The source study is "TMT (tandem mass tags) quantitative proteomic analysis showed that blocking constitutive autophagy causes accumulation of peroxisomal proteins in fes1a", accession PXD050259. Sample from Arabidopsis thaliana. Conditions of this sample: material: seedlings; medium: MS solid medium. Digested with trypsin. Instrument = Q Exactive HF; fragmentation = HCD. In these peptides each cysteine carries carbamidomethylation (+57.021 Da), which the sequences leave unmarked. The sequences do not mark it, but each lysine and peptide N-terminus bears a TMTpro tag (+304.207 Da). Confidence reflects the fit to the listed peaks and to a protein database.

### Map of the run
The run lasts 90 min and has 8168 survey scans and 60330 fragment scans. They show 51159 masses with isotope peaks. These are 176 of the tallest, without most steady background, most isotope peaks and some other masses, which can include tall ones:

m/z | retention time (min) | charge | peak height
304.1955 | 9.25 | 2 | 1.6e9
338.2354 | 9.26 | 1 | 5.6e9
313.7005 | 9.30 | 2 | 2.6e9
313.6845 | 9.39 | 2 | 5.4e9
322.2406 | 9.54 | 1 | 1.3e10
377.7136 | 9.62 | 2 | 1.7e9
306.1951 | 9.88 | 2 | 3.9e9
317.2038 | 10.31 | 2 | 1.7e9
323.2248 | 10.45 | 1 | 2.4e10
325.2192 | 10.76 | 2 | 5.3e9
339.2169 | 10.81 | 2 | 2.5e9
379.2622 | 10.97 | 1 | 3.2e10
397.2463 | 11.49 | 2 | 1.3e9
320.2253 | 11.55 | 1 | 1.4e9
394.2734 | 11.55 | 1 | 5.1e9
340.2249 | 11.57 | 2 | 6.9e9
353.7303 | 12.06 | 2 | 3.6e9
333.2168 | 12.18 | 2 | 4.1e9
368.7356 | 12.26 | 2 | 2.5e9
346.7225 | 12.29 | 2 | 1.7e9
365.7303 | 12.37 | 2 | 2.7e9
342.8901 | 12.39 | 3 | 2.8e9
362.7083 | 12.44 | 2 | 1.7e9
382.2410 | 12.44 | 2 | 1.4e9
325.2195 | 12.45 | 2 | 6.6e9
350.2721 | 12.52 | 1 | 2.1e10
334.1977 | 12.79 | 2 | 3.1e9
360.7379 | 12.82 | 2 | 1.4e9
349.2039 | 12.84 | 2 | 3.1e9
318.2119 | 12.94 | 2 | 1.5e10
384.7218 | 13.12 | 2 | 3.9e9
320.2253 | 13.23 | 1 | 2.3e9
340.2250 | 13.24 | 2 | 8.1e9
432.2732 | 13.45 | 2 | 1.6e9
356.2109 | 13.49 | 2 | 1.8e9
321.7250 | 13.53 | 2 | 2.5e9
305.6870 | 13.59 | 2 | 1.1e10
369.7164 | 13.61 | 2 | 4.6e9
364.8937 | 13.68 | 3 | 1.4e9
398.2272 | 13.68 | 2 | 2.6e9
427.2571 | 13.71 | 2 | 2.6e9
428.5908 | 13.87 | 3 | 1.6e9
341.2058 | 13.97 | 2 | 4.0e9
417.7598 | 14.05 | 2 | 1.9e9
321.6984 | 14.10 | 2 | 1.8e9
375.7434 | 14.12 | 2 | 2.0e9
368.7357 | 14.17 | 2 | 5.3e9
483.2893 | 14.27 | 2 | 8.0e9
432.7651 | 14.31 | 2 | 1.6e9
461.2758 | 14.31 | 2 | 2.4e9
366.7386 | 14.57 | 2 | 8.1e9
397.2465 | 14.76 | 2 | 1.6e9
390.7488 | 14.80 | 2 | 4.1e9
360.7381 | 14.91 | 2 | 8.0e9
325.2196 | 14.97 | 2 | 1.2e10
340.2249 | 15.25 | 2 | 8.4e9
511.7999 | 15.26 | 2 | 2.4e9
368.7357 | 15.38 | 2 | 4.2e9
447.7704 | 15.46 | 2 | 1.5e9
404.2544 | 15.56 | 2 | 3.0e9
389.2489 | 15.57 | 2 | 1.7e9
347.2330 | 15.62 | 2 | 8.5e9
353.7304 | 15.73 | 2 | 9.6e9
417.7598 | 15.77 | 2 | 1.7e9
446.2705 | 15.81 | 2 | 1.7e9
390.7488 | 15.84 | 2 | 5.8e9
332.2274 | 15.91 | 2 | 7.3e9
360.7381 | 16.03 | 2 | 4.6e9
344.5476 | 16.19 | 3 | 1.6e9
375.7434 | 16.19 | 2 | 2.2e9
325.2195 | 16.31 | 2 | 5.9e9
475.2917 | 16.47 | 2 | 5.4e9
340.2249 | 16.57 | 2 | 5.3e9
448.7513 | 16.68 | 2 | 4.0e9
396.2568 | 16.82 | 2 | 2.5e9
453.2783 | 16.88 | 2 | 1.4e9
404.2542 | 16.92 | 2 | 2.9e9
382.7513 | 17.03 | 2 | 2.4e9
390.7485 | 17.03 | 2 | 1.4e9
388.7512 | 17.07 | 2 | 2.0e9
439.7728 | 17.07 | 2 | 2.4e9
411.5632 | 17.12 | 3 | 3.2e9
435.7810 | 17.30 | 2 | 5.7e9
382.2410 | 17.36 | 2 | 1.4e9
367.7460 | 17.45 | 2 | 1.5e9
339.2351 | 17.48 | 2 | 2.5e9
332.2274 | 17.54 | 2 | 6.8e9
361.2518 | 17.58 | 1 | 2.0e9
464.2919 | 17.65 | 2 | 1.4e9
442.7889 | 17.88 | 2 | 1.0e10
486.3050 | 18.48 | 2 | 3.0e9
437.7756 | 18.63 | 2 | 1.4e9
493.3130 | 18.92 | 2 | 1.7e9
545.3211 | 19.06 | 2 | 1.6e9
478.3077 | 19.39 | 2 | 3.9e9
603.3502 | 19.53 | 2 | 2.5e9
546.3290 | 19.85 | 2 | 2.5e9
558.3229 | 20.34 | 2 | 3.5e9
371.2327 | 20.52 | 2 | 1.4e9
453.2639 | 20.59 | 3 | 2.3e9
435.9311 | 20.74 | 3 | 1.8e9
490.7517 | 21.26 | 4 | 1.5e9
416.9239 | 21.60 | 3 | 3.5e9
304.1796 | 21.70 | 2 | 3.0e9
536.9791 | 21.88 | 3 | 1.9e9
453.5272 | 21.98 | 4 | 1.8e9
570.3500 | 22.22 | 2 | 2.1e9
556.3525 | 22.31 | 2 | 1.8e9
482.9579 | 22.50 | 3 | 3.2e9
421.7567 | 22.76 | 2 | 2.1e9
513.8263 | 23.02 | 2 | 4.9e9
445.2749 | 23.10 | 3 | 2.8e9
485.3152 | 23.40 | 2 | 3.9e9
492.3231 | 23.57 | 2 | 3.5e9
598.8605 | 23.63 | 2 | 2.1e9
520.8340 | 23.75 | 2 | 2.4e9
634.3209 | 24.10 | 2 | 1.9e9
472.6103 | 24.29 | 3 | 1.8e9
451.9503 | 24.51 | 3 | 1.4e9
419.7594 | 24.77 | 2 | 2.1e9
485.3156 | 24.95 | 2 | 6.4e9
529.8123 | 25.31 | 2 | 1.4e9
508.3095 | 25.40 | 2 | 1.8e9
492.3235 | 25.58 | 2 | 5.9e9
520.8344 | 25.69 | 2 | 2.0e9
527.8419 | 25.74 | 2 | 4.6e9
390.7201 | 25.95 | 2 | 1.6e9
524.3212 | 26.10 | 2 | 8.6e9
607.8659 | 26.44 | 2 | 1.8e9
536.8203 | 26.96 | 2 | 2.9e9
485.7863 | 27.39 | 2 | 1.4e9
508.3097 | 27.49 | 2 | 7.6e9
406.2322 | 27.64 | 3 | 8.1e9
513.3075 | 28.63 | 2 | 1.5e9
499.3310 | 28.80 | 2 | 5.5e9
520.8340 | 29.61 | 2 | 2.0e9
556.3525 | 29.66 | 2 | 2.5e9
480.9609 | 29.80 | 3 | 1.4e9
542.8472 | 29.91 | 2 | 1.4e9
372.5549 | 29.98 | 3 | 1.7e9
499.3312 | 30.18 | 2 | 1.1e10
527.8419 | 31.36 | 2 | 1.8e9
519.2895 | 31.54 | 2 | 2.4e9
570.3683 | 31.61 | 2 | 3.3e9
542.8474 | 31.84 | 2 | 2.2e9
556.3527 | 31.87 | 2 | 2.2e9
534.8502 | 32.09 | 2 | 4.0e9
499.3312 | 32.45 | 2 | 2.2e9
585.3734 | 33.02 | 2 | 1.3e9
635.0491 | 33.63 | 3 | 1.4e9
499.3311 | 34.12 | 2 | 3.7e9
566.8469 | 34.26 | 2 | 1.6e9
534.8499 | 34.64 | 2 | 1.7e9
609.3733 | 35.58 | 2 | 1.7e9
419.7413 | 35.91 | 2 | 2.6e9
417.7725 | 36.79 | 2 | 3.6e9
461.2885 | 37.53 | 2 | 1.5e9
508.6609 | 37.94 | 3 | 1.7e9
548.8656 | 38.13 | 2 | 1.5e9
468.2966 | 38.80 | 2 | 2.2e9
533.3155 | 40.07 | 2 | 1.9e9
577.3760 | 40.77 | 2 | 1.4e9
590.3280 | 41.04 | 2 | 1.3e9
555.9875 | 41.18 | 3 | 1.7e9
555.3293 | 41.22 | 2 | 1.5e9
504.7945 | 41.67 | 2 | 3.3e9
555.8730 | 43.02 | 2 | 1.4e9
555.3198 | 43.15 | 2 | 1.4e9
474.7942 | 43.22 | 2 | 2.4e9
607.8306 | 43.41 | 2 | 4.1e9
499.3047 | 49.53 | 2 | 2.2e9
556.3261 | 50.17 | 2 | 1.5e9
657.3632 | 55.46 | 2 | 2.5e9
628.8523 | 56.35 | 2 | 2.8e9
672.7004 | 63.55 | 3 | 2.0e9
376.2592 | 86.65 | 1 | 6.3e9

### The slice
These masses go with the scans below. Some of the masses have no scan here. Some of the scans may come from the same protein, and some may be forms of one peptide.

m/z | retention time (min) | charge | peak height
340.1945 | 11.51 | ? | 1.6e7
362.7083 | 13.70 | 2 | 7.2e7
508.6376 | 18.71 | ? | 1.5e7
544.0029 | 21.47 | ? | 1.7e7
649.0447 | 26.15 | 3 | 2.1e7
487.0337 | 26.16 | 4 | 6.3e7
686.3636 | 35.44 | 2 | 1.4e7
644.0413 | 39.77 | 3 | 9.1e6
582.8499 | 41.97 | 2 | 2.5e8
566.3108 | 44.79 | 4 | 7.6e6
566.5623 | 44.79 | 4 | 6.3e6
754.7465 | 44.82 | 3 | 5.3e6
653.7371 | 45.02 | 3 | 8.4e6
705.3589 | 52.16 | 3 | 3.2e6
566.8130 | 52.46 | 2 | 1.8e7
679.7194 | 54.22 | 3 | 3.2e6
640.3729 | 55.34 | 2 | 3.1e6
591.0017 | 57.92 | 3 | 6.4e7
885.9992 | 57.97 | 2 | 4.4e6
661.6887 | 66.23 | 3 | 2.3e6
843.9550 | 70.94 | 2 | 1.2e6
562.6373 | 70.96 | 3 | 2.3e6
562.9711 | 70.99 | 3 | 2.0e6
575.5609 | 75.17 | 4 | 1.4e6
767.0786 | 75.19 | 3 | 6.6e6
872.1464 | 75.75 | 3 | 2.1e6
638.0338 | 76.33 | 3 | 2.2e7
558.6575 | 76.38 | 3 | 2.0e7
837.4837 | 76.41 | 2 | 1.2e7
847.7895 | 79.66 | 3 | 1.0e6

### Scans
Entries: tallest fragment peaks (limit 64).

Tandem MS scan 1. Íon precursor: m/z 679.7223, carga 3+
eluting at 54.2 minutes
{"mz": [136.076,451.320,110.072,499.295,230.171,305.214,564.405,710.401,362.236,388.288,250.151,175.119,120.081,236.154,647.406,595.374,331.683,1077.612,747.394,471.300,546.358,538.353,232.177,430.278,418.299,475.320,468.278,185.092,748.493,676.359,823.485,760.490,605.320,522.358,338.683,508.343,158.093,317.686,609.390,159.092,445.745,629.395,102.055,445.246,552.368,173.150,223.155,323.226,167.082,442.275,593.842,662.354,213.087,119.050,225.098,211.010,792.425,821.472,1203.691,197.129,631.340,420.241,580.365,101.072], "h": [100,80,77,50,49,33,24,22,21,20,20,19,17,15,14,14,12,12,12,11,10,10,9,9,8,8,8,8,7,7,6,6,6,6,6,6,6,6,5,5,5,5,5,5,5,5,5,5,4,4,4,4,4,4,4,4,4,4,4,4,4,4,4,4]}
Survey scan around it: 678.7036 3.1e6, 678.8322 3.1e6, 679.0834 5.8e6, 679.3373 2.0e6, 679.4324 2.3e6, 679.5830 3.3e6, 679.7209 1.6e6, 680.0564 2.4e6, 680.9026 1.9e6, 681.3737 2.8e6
Candidate sequences: {"GIATLTTDHIDGSK": "99%"}
Protein: Dirigent protein 14 (DIR14, Q9T019)
What each peak is: y(1) at 451.320, immonium H at 110.072, cleaved tag at 305.214, y(4) at 710.401, b(1) at 362.236, b(4) at 647.406, y(3) at 595.374, b(8) at 1077.612, b(3) at 546.358, y(2) at 538.353, b(2) at 475.320, y(5) at 823.485, b(5) at 760.490, b(4)-H2O at 629.395

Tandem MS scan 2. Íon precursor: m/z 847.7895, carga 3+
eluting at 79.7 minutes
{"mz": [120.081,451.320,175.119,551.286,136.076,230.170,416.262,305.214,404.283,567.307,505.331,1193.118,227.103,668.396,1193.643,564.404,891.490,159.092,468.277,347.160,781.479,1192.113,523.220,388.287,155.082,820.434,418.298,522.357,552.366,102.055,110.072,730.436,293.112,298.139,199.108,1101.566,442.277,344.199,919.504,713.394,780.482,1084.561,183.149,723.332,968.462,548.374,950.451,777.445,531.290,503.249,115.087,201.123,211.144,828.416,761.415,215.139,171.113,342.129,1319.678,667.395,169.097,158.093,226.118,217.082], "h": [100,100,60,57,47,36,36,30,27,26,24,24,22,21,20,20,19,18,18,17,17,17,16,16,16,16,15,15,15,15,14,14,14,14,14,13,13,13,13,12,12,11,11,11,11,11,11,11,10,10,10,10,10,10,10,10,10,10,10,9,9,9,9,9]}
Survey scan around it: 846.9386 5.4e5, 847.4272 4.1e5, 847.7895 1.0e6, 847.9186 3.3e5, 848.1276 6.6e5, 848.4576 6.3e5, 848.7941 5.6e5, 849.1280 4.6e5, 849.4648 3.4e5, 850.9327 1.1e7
Candidate sequences: {"YVTLLSETLDGLEDRDAVAR as its M+1 isotope": "90%"}
Protein: Uncharacterized protein At4g37920 (At4g37920, Q84WN0)
What each peak is: y(1) at 175.119, y(10) 2+ at 551.286, immonium Y at 136.076, y(4) at 416.262, cleaved tag at 305.214, b(3) at 668.396, b(1) at 468.277, b(4) at 781.479, immonium E at 102.055, y(10) at 1101.566, y(6) 2+ at 344.199, y(5) at 531.290, y(1)-NH3 at 158.093

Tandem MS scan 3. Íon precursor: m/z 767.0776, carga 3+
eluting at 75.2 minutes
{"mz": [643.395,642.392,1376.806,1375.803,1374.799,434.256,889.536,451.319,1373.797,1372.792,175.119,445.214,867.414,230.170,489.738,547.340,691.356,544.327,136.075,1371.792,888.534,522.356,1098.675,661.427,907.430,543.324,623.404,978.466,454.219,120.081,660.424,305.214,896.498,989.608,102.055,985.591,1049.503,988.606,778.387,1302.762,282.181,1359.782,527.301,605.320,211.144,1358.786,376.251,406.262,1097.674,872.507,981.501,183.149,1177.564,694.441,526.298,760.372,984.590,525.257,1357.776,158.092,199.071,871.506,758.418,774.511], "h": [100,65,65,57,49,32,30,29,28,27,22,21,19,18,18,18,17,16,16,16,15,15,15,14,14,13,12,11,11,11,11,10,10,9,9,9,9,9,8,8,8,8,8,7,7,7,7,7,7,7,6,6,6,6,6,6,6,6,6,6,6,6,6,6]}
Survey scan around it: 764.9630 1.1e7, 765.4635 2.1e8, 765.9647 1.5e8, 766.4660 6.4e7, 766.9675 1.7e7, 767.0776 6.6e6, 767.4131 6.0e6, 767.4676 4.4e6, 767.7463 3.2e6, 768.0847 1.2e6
Candidate sequences: {"AEGESEAAQLISDATAK": "99%"}
Protein: Prohibitin-3, mitochondrial (PHB3, O04331) (or a close relative)
What each peak is: y(11)-H2O M+2 at 1376.806, y(11)-H2O M+1 at 1375.803, y(11)-H2O at 1374.799, y(1) at 451.319, b(4) at 691.356, y(2) at 522.356, b(6) at 907.430, y(3) at 623.404, b(7) at 978.466, cleaved tag at 305.214, y(6) at 896.498, immonium E at 102.055, b(8) at 1049.503, b(5) at 778.387, b(1) at 376.251, b(9) at 1177.564, y(4) at 694.441, b(5)-H2O at 760.372

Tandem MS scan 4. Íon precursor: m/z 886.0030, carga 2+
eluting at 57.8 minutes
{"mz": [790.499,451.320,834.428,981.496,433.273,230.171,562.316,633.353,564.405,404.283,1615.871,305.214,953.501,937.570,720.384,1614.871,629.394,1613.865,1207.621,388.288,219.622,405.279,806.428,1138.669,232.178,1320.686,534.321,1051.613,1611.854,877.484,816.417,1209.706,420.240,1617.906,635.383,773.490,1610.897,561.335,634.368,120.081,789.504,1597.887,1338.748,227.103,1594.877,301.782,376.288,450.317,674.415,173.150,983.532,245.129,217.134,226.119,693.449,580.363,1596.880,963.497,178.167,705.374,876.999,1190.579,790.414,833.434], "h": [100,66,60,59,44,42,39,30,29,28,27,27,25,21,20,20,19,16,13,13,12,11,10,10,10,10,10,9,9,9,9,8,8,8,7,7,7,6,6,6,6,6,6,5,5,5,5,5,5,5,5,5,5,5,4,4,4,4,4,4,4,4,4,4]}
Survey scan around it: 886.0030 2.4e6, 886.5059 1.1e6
Candidate sequences: {"QEASNFPELK": "99%"}
Protein: Probable sucrose-phosphatase 2 (SPP2, Q9SJ66)
What each peak is: y(4) at 790.499, y(1) at 451.320, b(5) at 834.428, b(6) at 981.496, b(1) at 433.273, b(2) at 562.316, b(3) at 633.353, y(2) at 564.405, cleaved tag at 305.214, a(6) at 953.501, y(5) at 937.570, b(4) at 720.384, a(1) at 405.279, a(5) at 806.428, b(9) at 1320.686, a(2) at 534.321, y(6) at 1051.613, prec-NH3 2+ at 877.484, b(5)-H2O at 816.417, immonium F at 120.081, PE internal at 227.103, FP internal at 245.129, FP-CO internal at 217.134, y(3) at 693.449, prec-H2O 2+ at 876.999

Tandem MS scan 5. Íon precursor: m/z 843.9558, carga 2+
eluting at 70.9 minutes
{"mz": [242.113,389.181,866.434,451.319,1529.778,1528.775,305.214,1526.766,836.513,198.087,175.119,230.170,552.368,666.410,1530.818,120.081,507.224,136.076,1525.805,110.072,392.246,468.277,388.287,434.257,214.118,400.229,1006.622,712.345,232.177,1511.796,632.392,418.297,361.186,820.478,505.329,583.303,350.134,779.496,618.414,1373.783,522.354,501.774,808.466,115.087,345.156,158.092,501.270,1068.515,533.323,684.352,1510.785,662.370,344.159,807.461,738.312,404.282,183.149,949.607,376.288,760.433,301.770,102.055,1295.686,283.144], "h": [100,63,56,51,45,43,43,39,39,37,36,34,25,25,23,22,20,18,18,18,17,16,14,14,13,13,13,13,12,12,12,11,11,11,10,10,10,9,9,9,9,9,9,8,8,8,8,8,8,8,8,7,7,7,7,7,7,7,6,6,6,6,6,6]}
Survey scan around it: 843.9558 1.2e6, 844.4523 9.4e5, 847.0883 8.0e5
Candidate sequences: {"SLLSDSSFIQER as its M+1 isotope": "60%"}
Protein: F-box/kelch-repeat protein At2g44130 (At2g44130, O80582), if the peptide is right
What each peak is: y(7) at 866.434, cleaved tag at 305.214, y(1) at 175.119, immonium F at 120.081, b(1) at 392.246, b(11) at 1511.796, b(5) at 820.478, b(2) at 505.329, b(3) at 618.414, y(1)-NH3 at 158.092, immonium E at 102.055

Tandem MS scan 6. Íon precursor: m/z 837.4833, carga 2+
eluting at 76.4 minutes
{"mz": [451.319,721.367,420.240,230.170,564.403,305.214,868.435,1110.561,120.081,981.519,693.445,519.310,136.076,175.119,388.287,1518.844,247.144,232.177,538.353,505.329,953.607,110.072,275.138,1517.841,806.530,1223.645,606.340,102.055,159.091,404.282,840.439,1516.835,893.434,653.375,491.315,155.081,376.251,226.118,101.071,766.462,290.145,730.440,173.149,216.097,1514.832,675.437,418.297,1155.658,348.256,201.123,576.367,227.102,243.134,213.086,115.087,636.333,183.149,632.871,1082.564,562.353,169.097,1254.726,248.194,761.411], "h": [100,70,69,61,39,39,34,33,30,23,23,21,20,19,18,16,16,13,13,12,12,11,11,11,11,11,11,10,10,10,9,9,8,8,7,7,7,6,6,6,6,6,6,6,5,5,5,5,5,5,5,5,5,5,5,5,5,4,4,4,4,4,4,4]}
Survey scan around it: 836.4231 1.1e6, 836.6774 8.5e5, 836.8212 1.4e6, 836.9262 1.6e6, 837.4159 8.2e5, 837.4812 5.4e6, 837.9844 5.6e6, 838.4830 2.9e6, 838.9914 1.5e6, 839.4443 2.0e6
Candidate sequences: {"DVSDFLEIK": "99%"}
Protein: Probable sucrose-phosphatase 2 (SPP2, Q9SJ66)
What each peak is: y(1) at 451.319, b(4) at 721.367, b(1) at 420.240, y(2) at 564.403, cleaved tag at 305.214, b(5) at 868.435, b(7) at 1110.561, immonium F at 120.081, b(6) at 981.519, y(3) at 693.445, b(2) at 519.310, y(4) at 806.530, b(8) at 1223.645, b(3) at 606.340, immonium E at 102.055, a(5) at 840.439, a(2) at 491.315, y(3)-H2O at 675.437, y(7) at 1155.658, LE internal at 243.134, a(7) at 1082.564, y(8) at 1254.726

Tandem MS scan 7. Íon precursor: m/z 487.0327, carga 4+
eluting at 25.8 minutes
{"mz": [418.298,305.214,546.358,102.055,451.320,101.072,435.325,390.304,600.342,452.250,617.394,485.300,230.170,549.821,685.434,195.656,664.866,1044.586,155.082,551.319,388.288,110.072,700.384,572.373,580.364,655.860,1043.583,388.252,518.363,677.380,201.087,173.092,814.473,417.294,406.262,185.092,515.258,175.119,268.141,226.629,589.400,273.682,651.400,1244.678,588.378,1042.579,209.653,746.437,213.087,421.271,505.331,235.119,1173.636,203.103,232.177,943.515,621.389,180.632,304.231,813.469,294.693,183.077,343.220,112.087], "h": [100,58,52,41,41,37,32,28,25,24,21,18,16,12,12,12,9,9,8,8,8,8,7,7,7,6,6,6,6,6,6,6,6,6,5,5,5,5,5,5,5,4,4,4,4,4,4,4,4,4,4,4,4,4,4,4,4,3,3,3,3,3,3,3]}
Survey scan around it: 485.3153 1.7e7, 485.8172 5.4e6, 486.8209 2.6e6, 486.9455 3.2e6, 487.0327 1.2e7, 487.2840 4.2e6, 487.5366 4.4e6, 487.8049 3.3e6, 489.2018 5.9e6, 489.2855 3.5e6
Candidate sequences: {"LQAETEQRPHK": "99%"}
Protein: Probable sucrose-phosphatase 2 (SPP2, Q9SJ66)
What each peak is: b(1) at 418.298, cleaved tag at 305.214, b(2) at 546.358, immonium E at 102.055, y(1) at 451.320, immonium Q at 101.072, a(1) at 390.304, y(7) 2+ at 600.342, b(3) at 617.394, y(5) 2+ at 485.300, y(6) 2+ at 549.821, y(3) at 685.434, y(8) 2+ at 664.866, immonium H at 110.072, y(9) 2+ at 700.384, y(8)-H2O 2+ at 655.860, a(2) at 518.363, AE internal at 201.087, AE-CO internal at 173.092, TEQR internal at 515.258, a(3) at 589.400, y(2) at 588.378, b(4) at 746.437, y(4) 2+ at 421.271, PH internal at 235.119, y(2) 2+ at 294.693, AE-H2O internal at 183.077, y(3) 2+ at 343.220, immonium R-NH3 at 112.087

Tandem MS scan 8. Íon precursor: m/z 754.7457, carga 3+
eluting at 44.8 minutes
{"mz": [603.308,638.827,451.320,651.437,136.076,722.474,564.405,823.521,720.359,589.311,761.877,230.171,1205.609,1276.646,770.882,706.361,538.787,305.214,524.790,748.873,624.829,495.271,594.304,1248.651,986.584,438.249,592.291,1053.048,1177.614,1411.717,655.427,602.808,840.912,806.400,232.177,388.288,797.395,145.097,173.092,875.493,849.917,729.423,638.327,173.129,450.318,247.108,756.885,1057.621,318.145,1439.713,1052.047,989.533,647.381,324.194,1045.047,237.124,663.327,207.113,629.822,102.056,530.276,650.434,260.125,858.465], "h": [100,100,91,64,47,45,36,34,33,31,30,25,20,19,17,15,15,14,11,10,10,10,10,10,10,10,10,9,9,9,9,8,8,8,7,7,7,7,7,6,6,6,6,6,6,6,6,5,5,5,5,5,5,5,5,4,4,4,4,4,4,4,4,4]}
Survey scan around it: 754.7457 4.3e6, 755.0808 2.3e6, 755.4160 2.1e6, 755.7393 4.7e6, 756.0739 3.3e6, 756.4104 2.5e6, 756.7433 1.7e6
Candidate sequences: {"RGEVENSEAYTASLK": "99%"}
Protein: Probable sucrose-phosphatase 2 (SPP2, Q9SJ66)
What each peak is: b(8) 2+ at 603.308, b(9) 2+ at 638.827, y(1) at 451.320, y(3) at 651.437, immonium Y at 136.076, y(4) at 722.474, y(2) at 564.405, y(5) at 823.521, b(10) 2+ at 720.359, b(11)-H2O 2+ at 761.877, b(8) at 1205.609, b(9) at 1276.646, b(11) 2+ at 770.882, b(7) 2+ at 538.787, cleaved tag at 305.214, b(6) 2+ at 495.271, b(8)-H2O 2+ at 594.304, a(9) at 1248.651, y(6) at 986.584, b(5) 2+ at 438.249, a(8) at 1177.614, a(10) at 1411.717, b(13)-H2O 2+ at 840.912, b(12) 2+ at 806.400, b(12)-H2O 2+ at 797.395, TA-CO internal at 145.097, TA internal at 173.092, b(5) at 875.493, b(13) 2+ at 849.917, b(4)-NH3 at 729.423, y(7) at 1057.621, b(10) at 1439.713, b(6) at 989.533, b(3) at 647.381, b(3) 2+ at 324.194, b(9)-H2O 2+ at 629.822, immonium E at 102.056, b(7)-NH3 2+ at 530.276, TAS internal at 260.125, b(5)-NH3 at 858.465

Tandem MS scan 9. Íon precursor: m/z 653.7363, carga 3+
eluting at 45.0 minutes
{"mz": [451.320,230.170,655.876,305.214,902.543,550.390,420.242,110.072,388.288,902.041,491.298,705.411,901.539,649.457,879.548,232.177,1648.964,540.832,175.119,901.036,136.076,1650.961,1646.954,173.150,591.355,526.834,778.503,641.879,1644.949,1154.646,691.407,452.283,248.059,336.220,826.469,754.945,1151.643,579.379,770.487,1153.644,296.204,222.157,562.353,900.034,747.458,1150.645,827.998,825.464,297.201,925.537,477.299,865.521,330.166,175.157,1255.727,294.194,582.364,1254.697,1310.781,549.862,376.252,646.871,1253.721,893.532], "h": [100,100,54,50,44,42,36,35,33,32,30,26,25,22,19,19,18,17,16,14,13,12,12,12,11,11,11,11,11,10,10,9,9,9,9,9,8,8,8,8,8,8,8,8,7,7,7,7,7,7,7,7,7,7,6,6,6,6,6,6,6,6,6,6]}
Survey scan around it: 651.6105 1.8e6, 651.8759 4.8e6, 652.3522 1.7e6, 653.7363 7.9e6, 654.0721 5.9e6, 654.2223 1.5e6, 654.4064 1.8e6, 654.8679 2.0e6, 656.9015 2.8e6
Candidate sequences: {"DKEVTEVVK": "99%"}
Protein: hypothetical protein (AT9943_LOCUS7348, A0A7G2E814)
What each peak is: y(1) at 451.320, b(6) 2+ at 655.876, cleaved tag at 305.214, y(2) at 550.390, b(1) at 420.242, b(3) 2+ at 491.298, b(7) 2+ at 705.411, y(3) at 649.457, y(5) at 879.548, b(4) 2+ at 540.832, b(5) 2+ at 591.355, y(4) at 778.503, b(8) 2+ at 754.945, y(8) 2+ at 770.487, EVT internal at 330.166, b(6)-H2O 2+ at 646.871

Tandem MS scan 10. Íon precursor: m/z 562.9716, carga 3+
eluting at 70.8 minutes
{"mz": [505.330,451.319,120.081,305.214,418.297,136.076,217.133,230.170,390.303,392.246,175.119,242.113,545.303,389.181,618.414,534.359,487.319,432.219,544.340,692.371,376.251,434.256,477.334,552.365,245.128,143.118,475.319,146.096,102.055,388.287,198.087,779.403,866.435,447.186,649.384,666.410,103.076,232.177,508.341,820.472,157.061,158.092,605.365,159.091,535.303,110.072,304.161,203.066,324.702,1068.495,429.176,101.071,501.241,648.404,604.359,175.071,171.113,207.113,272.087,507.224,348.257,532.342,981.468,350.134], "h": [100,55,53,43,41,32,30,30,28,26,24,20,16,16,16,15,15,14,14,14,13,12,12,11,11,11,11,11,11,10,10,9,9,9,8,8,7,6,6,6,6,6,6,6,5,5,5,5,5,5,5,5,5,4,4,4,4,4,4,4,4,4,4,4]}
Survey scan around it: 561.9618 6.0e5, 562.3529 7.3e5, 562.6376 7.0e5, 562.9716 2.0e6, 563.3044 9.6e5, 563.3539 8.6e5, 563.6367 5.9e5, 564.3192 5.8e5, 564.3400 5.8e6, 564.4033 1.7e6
Candidate sequences: {"SLLSDSSFIQER as its M+1 isotope": "99%"}
Protein: F-box/kelch-repeat protein At2g44130 (At2g44130, O80582)
What each peak is: b(2) at 505.330, immonium F at 120.081, cleaved tag at 305.214, b(1) at 392.246, y(1) at 175.119, y(4) at 545.303, b(3) at 618.414, b(2)-H2O at 487.319, y(3) at 432.219, y(5) at 692.371, a(2) at 477.334, immonium E at 102.055, y(6) at 779.403, y(7) at 866.435, b(5) at 820.472, y(1)-NH3 at 158.092, y(2) at 304.161, y(9) at 1068.495, immonium Q at 101.071, y(8) at 981.468

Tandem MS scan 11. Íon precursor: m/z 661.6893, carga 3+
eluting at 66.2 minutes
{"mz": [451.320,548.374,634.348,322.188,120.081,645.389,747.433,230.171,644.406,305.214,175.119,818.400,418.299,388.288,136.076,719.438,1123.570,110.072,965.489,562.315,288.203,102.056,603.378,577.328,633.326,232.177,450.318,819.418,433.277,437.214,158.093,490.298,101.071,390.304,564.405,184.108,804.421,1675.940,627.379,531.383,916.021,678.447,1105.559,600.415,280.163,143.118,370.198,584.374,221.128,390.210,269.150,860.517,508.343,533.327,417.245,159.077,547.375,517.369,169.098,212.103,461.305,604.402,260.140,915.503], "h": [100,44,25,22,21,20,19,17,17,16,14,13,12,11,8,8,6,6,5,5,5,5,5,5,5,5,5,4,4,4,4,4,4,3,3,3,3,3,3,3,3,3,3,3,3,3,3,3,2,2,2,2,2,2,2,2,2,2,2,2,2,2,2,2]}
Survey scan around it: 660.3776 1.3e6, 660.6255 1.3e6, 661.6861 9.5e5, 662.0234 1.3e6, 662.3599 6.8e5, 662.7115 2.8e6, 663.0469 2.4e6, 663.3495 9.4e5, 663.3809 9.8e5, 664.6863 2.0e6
Candidate sequences: {"QGSGIIGTFGQSEELR": "99%"}
Protein: Inositol hexakisphosphate and diphosphoinositol-pentakisphosphate kinase VIP1 (VIP1, F4J8C6) (or a close relative)
What each peak is: b(4) at 634.348, immonium F at 120.081, b(5) at 747.433, cleaved tag at 305.214, y(1) at 175.119, y(7) at 818.400, a(5) at 719.438, y(2) at 288.203, immonium E at 102.056, b(3) at 577.328, y(5) at 633.326, b(1) at 433.277, y(1)-NH3 at 158.093, b(2) at 490.298, immonium Q at 101.071, b(6) at 860.517, y(3) at 417.245

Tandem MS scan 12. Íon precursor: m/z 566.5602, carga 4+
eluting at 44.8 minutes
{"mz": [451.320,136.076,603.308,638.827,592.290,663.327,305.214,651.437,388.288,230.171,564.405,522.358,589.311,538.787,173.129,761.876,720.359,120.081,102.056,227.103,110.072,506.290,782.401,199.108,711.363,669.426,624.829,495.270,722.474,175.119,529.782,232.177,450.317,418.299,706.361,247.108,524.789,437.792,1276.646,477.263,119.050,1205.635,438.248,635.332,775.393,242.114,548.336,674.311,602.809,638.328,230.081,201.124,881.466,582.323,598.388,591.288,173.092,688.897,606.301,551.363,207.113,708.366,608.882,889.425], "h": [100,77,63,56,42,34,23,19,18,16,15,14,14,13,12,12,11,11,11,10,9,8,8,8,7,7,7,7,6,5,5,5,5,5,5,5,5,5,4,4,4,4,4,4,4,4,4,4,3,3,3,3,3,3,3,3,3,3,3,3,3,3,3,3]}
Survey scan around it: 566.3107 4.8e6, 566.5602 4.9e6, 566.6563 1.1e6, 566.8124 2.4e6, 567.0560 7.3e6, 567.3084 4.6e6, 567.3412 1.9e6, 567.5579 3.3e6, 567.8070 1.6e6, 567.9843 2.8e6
Candidate sequences: {"RGEVENSEAYTASLK as its M+1 isotope": "99%"}
Protein: Probable sucrose-phosphatase 2 (SPP2, Q9SJ66)
What each peak is: y(1) at 451.320, immonium Y at 136.076, b(8) 2+ at 603.308, b(9) 2+ at 638.827, cleaved tag at 305.214, y(3) at 651.437, y(2) at 564.405, b(7) 2+ at 538.787, SL-CO internal at 173.129, b(11)-H2O 2+ at 761.876, b(10) 2+ at 720.359, immonium E at 102.056, b(6) 2+ at 495.270, y(4) at 722.474, b(7)-H2O 2+ at 529.782, b(9) at 1276.646, b(5) 2+ at 438.248, SL internal at 201.124, TA internal at 173.092

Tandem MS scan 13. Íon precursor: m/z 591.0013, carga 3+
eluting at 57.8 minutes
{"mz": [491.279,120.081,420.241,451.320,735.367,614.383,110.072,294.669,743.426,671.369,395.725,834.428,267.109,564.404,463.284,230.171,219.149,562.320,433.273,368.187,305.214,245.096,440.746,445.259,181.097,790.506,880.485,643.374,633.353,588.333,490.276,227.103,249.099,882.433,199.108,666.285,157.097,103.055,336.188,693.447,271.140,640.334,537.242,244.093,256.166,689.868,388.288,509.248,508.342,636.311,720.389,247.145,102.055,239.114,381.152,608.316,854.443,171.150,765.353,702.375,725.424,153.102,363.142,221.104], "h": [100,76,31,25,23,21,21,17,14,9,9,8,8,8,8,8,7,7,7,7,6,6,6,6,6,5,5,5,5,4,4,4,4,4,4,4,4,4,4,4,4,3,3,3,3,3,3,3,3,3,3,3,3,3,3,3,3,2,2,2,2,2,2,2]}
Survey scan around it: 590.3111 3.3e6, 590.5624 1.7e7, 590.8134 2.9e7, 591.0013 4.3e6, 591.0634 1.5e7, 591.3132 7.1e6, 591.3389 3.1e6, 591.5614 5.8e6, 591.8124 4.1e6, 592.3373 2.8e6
The same neutral mass as scan 4, in a different charge state and at about the same time. Recurring here: scan 4's b(2), b(3), b(4), b(5), y(1), y(2), y(3) and y(4).
Candidate sequences: {"QEASNFPELK": "99%"}
Protein: Probable sucrose-phosphatase 2 (SPP2, Q9SJ66)
What each peak is: immonium F at 120.081, y(1) at 451.320, b(5) at 834.428, y(2) at 564.404, b(2) at 562.320, b(1) at 433.273, cleaved tag at 305.214, y(4) at 790.506, b(3) at 633.353, y(3) at 693.447, b(4) at 720.389, immonium E at 102.055, b(4)-H2O at 702.375
Likely also present: DAPM(ox)FVVGVNEHEYK [z=4] - b(2) at 491.279, b(3) at 588.333, y(2) at 614.383, b(4) at 735.367, y(3) at 743.426, y(4) at 880.485, b(5) at 882.433

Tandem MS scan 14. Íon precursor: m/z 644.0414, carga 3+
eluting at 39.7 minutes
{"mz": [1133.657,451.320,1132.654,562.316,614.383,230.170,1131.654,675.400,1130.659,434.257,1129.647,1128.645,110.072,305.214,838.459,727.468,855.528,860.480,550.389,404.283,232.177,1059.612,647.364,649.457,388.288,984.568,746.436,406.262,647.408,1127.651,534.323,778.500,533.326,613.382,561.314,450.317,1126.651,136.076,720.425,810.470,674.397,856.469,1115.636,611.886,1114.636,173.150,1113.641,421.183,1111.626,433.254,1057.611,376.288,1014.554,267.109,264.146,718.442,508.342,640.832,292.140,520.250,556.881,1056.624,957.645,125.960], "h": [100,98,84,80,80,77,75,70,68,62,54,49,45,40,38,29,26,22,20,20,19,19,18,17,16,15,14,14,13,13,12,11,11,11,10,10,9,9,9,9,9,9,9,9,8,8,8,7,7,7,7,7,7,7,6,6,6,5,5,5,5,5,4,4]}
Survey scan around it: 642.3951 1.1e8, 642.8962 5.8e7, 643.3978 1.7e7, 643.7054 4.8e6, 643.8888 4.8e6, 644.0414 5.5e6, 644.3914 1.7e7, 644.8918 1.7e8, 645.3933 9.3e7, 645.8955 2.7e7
Candidate sequences: {"VENVNPGHEVVK as its M+1 isotope": "99%"}
Protein: Probable sucrose-phosphatase 2 (SPP2, Q9SJ66)
What each peak is: y(1) at 451.320, immonium H at 110.072, cleaved tag at 305.214, b(5) at 860.480, y(2) at 550.389, b(1) at 404.283, b(3) at 647.364, y(3) at 649.457, b(4) at 746.436, y(4) at 778.500, b(2) at 533.326, a(1) at 376.288, b(7) at 1014.554, a(4) at 718.442, b(9) 2+ at 640.832

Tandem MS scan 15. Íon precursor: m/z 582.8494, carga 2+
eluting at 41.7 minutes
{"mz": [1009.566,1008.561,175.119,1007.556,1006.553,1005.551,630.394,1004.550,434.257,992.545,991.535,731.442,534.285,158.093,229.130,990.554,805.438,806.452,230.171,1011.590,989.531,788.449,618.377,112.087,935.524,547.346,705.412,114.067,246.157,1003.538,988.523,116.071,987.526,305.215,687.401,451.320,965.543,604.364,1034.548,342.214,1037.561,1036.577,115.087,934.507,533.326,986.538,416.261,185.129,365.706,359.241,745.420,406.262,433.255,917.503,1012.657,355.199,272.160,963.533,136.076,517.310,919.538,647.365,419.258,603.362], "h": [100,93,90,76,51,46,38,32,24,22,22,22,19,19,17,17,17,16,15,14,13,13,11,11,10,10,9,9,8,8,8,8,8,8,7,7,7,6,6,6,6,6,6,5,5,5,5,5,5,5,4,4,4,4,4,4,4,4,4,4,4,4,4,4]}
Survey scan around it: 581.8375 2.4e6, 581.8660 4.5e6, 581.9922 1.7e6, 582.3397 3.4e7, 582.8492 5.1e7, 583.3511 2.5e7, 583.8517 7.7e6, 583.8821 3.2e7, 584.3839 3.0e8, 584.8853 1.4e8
Candidate sequences: {"EIASTLAR": "90%"}
Protein: Prohibitin-3, mitochondrial (PHB3, O04331)
What each peak is: y(1) at 175.119, b(1) at 434.257, y(7) at 731.442, y(1)-NH3 at 158.093, y(2)-NH3 at 229.130, b(5) at 806.452, b(5)-H2O at 788.449, b(3) at 618.377, immonium R-NH3 at 112.087, b(2) at 547.346, b(4) at 705.412, y(2) at 246.157, cleaved tag at 305.215, b(4)-H2O at 687.401, y(3)-NH3 at 342.214, y(3) at 359.241, a(1) at 406.262, IAS internal at 272.160, b(6) at 919.538

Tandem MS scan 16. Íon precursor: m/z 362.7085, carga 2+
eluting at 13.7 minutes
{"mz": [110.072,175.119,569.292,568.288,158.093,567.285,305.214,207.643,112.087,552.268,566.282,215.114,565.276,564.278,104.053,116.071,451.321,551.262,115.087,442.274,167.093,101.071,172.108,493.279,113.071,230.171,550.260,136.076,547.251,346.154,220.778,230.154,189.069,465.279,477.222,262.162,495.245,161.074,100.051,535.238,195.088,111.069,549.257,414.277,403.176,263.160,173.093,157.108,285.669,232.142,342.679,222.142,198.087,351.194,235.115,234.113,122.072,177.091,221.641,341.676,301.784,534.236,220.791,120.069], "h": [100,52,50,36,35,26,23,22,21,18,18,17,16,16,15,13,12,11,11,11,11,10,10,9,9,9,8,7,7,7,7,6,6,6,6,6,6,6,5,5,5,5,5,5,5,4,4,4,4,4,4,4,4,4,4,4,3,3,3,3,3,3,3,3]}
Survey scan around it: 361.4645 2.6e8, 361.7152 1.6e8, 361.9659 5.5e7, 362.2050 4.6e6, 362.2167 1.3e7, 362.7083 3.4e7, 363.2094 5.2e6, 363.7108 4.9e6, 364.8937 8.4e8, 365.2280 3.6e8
Candidate sequences: none found

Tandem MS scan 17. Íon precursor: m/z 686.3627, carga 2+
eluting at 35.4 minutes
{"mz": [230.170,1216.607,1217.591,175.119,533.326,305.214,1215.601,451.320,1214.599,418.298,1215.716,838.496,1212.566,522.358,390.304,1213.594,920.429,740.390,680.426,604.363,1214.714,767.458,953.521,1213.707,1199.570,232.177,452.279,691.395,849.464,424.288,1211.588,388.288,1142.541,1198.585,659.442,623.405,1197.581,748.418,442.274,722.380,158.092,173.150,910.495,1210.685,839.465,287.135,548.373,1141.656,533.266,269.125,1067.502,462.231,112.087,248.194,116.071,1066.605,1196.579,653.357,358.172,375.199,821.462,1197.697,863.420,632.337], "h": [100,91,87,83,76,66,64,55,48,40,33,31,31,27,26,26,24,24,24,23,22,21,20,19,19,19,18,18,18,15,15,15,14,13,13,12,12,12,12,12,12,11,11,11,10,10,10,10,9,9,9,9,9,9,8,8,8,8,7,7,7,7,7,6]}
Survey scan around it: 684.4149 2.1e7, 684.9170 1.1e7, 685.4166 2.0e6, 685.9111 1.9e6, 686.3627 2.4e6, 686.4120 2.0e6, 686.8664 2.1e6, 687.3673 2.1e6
Candidate sequences: {"FGGSSVASAER": "99%"}
Protein: Aspartokinase 1, chloroplastic (AK1, Q9LYU8) (or a close relative)
What each peak is: y(1) at 175.119, cleaved tag at 305.214, b(5) at 740.390, b(1) at 452.279, a(1) at 424.288, b(5)-H2O at 722.380, y(1)-NH3 at 158.092, b(7) at 910.495, b(6) at 839.465, y(2)-NH3 at 287.135, y(5) at 533.266, y(4) at 462.231, immonium R-NH3 at 112.087, b(4) at 653.357, y(3)-NH3 at 358.172, y(3) at 375.199, y(9) at 863.420, y(6) at 632.337
Likely also present: LDASGTAK [z=2] - y(1) at 451.320, y(2) at 522.358, b(2) at 533.326, b(3) at 604.363, y(3) at 623.405, y(4) at 680.426, b(4) at 691.395, b(5) at 748.418, y(5) at 767.458, y(6) at 838.496, b(6) at 849.464, y(7) at 953.521

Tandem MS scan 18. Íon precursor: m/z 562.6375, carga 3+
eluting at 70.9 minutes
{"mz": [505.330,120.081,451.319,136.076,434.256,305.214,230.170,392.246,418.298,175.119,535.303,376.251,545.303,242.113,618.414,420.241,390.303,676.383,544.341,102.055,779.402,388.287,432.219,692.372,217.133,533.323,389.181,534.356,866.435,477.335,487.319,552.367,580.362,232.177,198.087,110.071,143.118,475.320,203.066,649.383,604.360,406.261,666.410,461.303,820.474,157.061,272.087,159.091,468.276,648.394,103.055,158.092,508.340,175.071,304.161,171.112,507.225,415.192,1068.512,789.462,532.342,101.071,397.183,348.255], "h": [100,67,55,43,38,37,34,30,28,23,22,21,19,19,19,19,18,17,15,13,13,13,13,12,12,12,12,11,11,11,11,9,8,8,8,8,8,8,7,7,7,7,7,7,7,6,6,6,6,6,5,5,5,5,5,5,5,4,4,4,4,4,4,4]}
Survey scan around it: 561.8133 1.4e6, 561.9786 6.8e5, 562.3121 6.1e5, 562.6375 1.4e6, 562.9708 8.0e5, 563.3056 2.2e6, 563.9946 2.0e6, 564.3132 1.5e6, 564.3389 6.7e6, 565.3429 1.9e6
Candidate sequences: {"SLLSDSSFIQER": "99%"}
Protein: F-box/kelch-repeat protein At2g44130 (At2g44130, O80582)
What each peak is: b(2) at 505.330, immonium F at 120.081, cleaved tag at 305.214, b(1) at 392.246, y(1) at 175.119, y(4) at 545.303, b(3) at 618.414, immonium E at 102.055, y(6) at 779.402, y(3) at 432.219, y(5) at 692.372, y(7) at 866.435, a(2) at 477.335, b(2)-H2O at 487.319, b(5) at 820.474, y(1)-NH3 at 158.092, y(2) at 304.161, y(3)-NH3 at 415.192, immonium Q at 101.071

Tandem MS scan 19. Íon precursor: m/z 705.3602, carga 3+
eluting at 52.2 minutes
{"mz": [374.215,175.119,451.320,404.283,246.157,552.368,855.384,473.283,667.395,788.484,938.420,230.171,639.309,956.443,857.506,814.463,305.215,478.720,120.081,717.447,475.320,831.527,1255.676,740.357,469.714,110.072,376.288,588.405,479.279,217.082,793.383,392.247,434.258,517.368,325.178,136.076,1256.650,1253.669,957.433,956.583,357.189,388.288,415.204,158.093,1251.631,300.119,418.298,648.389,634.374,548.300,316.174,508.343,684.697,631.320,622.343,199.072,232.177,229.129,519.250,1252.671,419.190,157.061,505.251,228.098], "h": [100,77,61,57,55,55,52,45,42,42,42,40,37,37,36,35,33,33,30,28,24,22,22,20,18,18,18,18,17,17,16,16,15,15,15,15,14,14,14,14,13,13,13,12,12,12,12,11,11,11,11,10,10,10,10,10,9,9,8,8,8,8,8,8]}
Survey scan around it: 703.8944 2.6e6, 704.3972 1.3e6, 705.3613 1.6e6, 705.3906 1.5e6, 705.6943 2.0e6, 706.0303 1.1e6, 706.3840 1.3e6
Candidate sequences: {"SSCTDTVSSAFDTK": "99%"}
Protein: AP3-complex subunit beta-A (AP3BA, Q9M2T1)
What each peak is: y(1) at 451.320, y(2) at 552.368, b(5) at 855.384, y(3) at 667.395, b(6)-H2O at 938.420, b(3) at 639.309, y(4) at 814.463, cleaved tag at 305.215, immonium F at 120.081, b(4) at 740.357, b(2) at 479.279, b(1) at 392.247

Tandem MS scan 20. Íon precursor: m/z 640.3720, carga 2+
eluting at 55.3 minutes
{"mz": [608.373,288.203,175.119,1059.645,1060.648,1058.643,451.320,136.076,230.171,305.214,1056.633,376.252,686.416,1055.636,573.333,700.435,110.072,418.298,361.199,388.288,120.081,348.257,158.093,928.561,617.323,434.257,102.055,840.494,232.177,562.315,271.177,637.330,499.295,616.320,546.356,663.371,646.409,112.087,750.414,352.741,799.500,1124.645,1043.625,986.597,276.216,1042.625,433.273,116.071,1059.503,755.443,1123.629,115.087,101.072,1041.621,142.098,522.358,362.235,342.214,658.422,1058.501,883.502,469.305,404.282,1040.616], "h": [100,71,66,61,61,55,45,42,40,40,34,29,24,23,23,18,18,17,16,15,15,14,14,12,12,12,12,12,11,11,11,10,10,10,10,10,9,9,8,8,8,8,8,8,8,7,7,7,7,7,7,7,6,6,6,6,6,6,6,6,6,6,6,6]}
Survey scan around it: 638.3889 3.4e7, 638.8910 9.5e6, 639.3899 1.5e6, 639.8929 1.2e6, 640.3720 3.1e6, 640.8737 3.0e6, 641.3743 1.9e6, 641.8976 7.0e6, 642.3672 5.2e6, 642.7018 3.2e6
Candidate sequences: {"AGM(ox)GLIELR": "99%"}
Protein: Prohibitin-3, mitochondrial (PHB3, O04331) (or a close relative)
What each peak is: prec-CH4SO 2+ at 608.373, y(2) at 288.203, y(1) at 175.119, cleaved tag at 305.214, b(1) at 376.252, b(5)-CH4SO at 686.416, b(4)-CH4SO at 573.333, y(6) at 700.435, a(1) at 348.257, y(1)-NH3 at 158.093, immonium E at 102.055, y(8)-CH4SO at 840.494, y(2)-NH3 at 271.177, b(4) at 637.330, immonium R-NH3 at 112.087, b(5) at 750.414, b(6)-CH4SO at 799.500, b(8)-CH4SO M+2 at 1043.625, b(8)-CH4SO M+1 at 1042.625, b(2) at 433.273, b(8)-CH4SO at 1041.621, LIEL internal at 469.305

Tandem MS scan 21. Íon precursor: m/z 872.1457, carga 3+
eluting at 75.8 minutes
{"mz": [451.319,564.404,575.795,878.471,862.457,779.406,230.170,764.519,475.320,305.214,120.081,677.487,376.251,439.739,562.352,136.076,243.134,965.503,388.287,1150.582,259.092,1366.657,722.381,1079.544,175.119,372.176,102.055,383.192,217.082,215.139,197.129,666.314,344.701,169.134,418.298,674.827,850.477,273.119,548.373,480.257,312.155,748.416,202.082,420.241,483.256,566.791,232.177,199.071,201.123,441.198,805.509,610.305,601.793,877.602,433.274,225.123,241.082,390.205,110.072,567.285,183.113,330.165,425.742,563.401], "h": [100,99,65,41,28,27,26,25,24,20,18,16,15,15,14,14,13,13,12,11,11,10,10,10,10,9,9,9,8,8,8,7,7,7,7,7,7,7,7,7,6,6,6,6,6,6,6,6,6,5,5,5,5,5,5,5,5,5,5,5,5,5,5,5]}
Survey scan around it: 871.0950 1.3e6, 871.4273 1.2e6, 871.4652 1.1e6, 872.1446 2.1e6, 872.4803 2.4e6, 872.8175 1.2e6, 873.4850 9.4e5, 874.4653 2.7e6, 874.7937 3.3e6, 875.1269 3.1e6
Candidate sequences: {"AVSCGVSNASEIEELSIIK": "99%"}
Protein: Aspartokinase 1, chloroplastic (AK1, Q9LYU8)
What each peak is: y(1) at 451.319, y(2) at 564.404, b(6) at 878.471, b(5) at 779.406, y(4) at 764.519, b(2) at 475.320, cleaved tag at 305.214, y(3) at 677.487, b(1) at 376.251, b(3) at 562.352, EI internal at 243.134, b(7) at 965.503, b(9) at 1150.582, EE internal at 259.092, b(11) at 1366.657, b(4) at 722.381, b(8) at 1079.544, EIE internal at 372.176, immonium E at 102.055, SE internal at 217.082, EI-CO internal at 215.139, a(6) at 850.477, SNA internal at 273.119, SEI-H2O internal at 312.155, SN internal at 202.082, SE-H2O internal at 199.071, LS internal at 201.123, y(5) at 877.602, EI-H2O internal at 225.123, EE-H2O internal at 241.082, LS-H2O internal at 183.113, SEI internal at 330.165

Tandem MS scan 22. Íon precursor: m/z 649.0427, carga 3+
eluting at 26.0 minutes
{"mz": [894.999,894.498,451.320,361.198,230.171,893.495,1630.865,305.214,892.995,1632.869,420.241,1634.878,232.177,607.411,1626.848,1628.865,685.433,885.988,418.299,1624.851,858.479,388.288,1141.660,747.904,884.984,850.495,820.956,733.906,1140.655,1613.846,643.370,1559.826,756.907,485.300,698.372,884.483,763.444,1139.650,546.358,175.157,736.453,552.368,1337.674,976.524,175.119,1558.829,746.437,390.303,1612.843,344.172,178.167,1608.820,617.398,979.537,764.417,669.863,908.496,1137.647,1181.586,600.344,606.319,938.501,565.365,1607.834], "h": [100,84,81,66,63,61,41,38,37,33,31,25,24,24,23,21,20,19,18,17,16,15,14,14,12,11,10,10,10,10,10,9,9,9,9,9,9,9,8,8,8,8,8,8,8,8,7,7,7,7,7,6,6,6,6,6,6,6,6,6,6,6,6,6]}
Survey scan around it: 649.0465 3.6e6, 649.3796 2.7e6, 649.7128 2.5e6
The same neutral mass as scan 7, in a different charge state and at about the same time. The peaks in common include that scan's b(1), b(2), b(3), b(4), y(1), y(3), y(5) 2+ and y(7) 2+.
Candidate sequences: {"LQAETEQRPHK": "99%"}
Protein: Probable sucrose-phosphatase 2 (SPP2, Q9SJ66)
What each peak is: y(1) at 451.320, cleaved tag at 305.214, y(3) at 685.433, b(1) at 418.299, b(10) 2+ at 747.904, prec-NH3 3+ at 643.370, y(5) 2+ at 485.300, b(2) at 546.358, b(6) at 976.524, b(4) at 746.437, a(1) at 390.303, b(3) at 617.398, y(10) 2+ at 764.417, y(7) 2+ at 600.344

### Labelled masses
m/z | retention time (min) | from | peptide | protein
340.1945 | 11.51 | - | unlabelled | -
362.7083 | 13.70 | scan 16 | unlabelled | -
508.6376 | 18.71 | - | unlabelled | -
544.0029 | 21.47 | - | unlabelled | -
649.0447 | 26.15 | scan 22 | LQAETEQRPHK | SPP2
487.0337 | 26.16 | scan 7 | LQAETEQRPHK | SPP2
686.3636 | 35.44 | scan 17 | FGGSSVASAER | AK1 (or a close relative)
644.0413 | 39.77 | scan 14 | VENVNPGHEVVK as its M+1 isotope | SPP2
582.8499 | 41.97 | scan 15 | EIASTLAR | PHB3
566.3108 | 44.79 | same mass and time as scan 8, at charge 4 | RGEVENSEAYTASLK | SPP2
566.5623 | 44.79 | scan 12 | RGEVENSEAYTASLK as its M+1 isotope | SPP2
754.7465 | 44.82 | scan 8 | RGEVENSEAYTASLK | SPP2
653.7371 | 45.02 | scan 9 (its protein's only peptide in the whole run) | DKEVTEVVK | hypothetical protein (A0A7G2E814) (rests on one peptide)
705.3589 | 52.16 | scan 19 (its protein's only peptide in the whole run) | SSCTDTVSSAFDTK | AP3BA (rests on one peptide)
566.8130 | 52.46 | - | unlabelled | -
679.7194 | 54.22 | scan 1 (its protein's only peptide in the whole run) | GIATLTTDHIDGSK | DIR14 (rests on one peptide)
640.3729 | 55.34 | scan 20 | AGM(ox)GLIELR | PHB3 (or a close relative)
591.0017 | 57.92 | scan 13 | QEASNFPELK | SPP2
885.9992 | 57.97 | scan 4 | QEASNFPELK | SPP2
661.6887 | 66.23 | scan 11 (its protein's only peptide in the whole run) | QGSGIIGTFGQSEELR | VIP1 (or a close relative) (rests on one peptide)
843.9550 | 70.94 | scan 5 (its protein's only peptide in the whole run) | SLLSDSSFIQER as its M+1 isotope (uncertain) | At2g44130, if the peptide is right (rests on one peptide)
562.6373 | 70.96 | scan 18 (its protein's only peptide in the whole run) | SLLSDSSFIQER | At2g44130 (rests on one peptide)
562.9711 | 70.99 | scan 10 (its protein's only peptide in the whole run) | SLLSDSSFIQER as its M+1 isotope | At2g44130 (rests on one peptide)
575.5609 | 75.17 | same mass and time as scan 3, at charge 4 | AEGESEAAQLISDATAK | PHB3 (or a close relative)
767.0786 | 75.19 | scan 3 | AEGESEAAQLISDATAK | PHB3 (or a close relative)
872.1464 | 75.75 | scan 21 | AVSCGVSNASEIEELSIIK | AK1
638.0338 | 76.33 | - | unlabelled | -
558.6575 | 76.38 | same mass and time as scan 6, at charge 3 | DVSDFLEIK | SPP2
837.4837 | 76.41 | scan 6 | DVSDFLEIK | SPP2
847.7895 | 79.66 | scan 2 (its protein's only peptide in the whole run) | YVTLLSETLDGLEDRDAVAR as its M+1 isotope | At4g37920 (rests on one peptide)

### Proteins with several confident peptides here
- Scans 3, 15 and 20: 3 peptides of Prohibitin-3, mitochondrial (PHB3, O04331). These scans cover residues 219-244 and 251-258 of its 277 residues. 2 of the peptides could also come from a close relative.
- Scans 4, 6, 7, 8, 12, 13, 14 and 22: 5 peptides of Probable sucrose-phosphatase 2 (SPP2, Q9SJ66). These scans cover residues 109-129, 269-289 and 299-313 of its 422 residues.
- Scans 17 and 21: 2 peptides of Aspartokinase 1, chloroplastic (AK1, Q9LYU8). These scans cover residues 92-102 and 139-157 of its 569 residues. 1 of the peptides could also come from a close relative.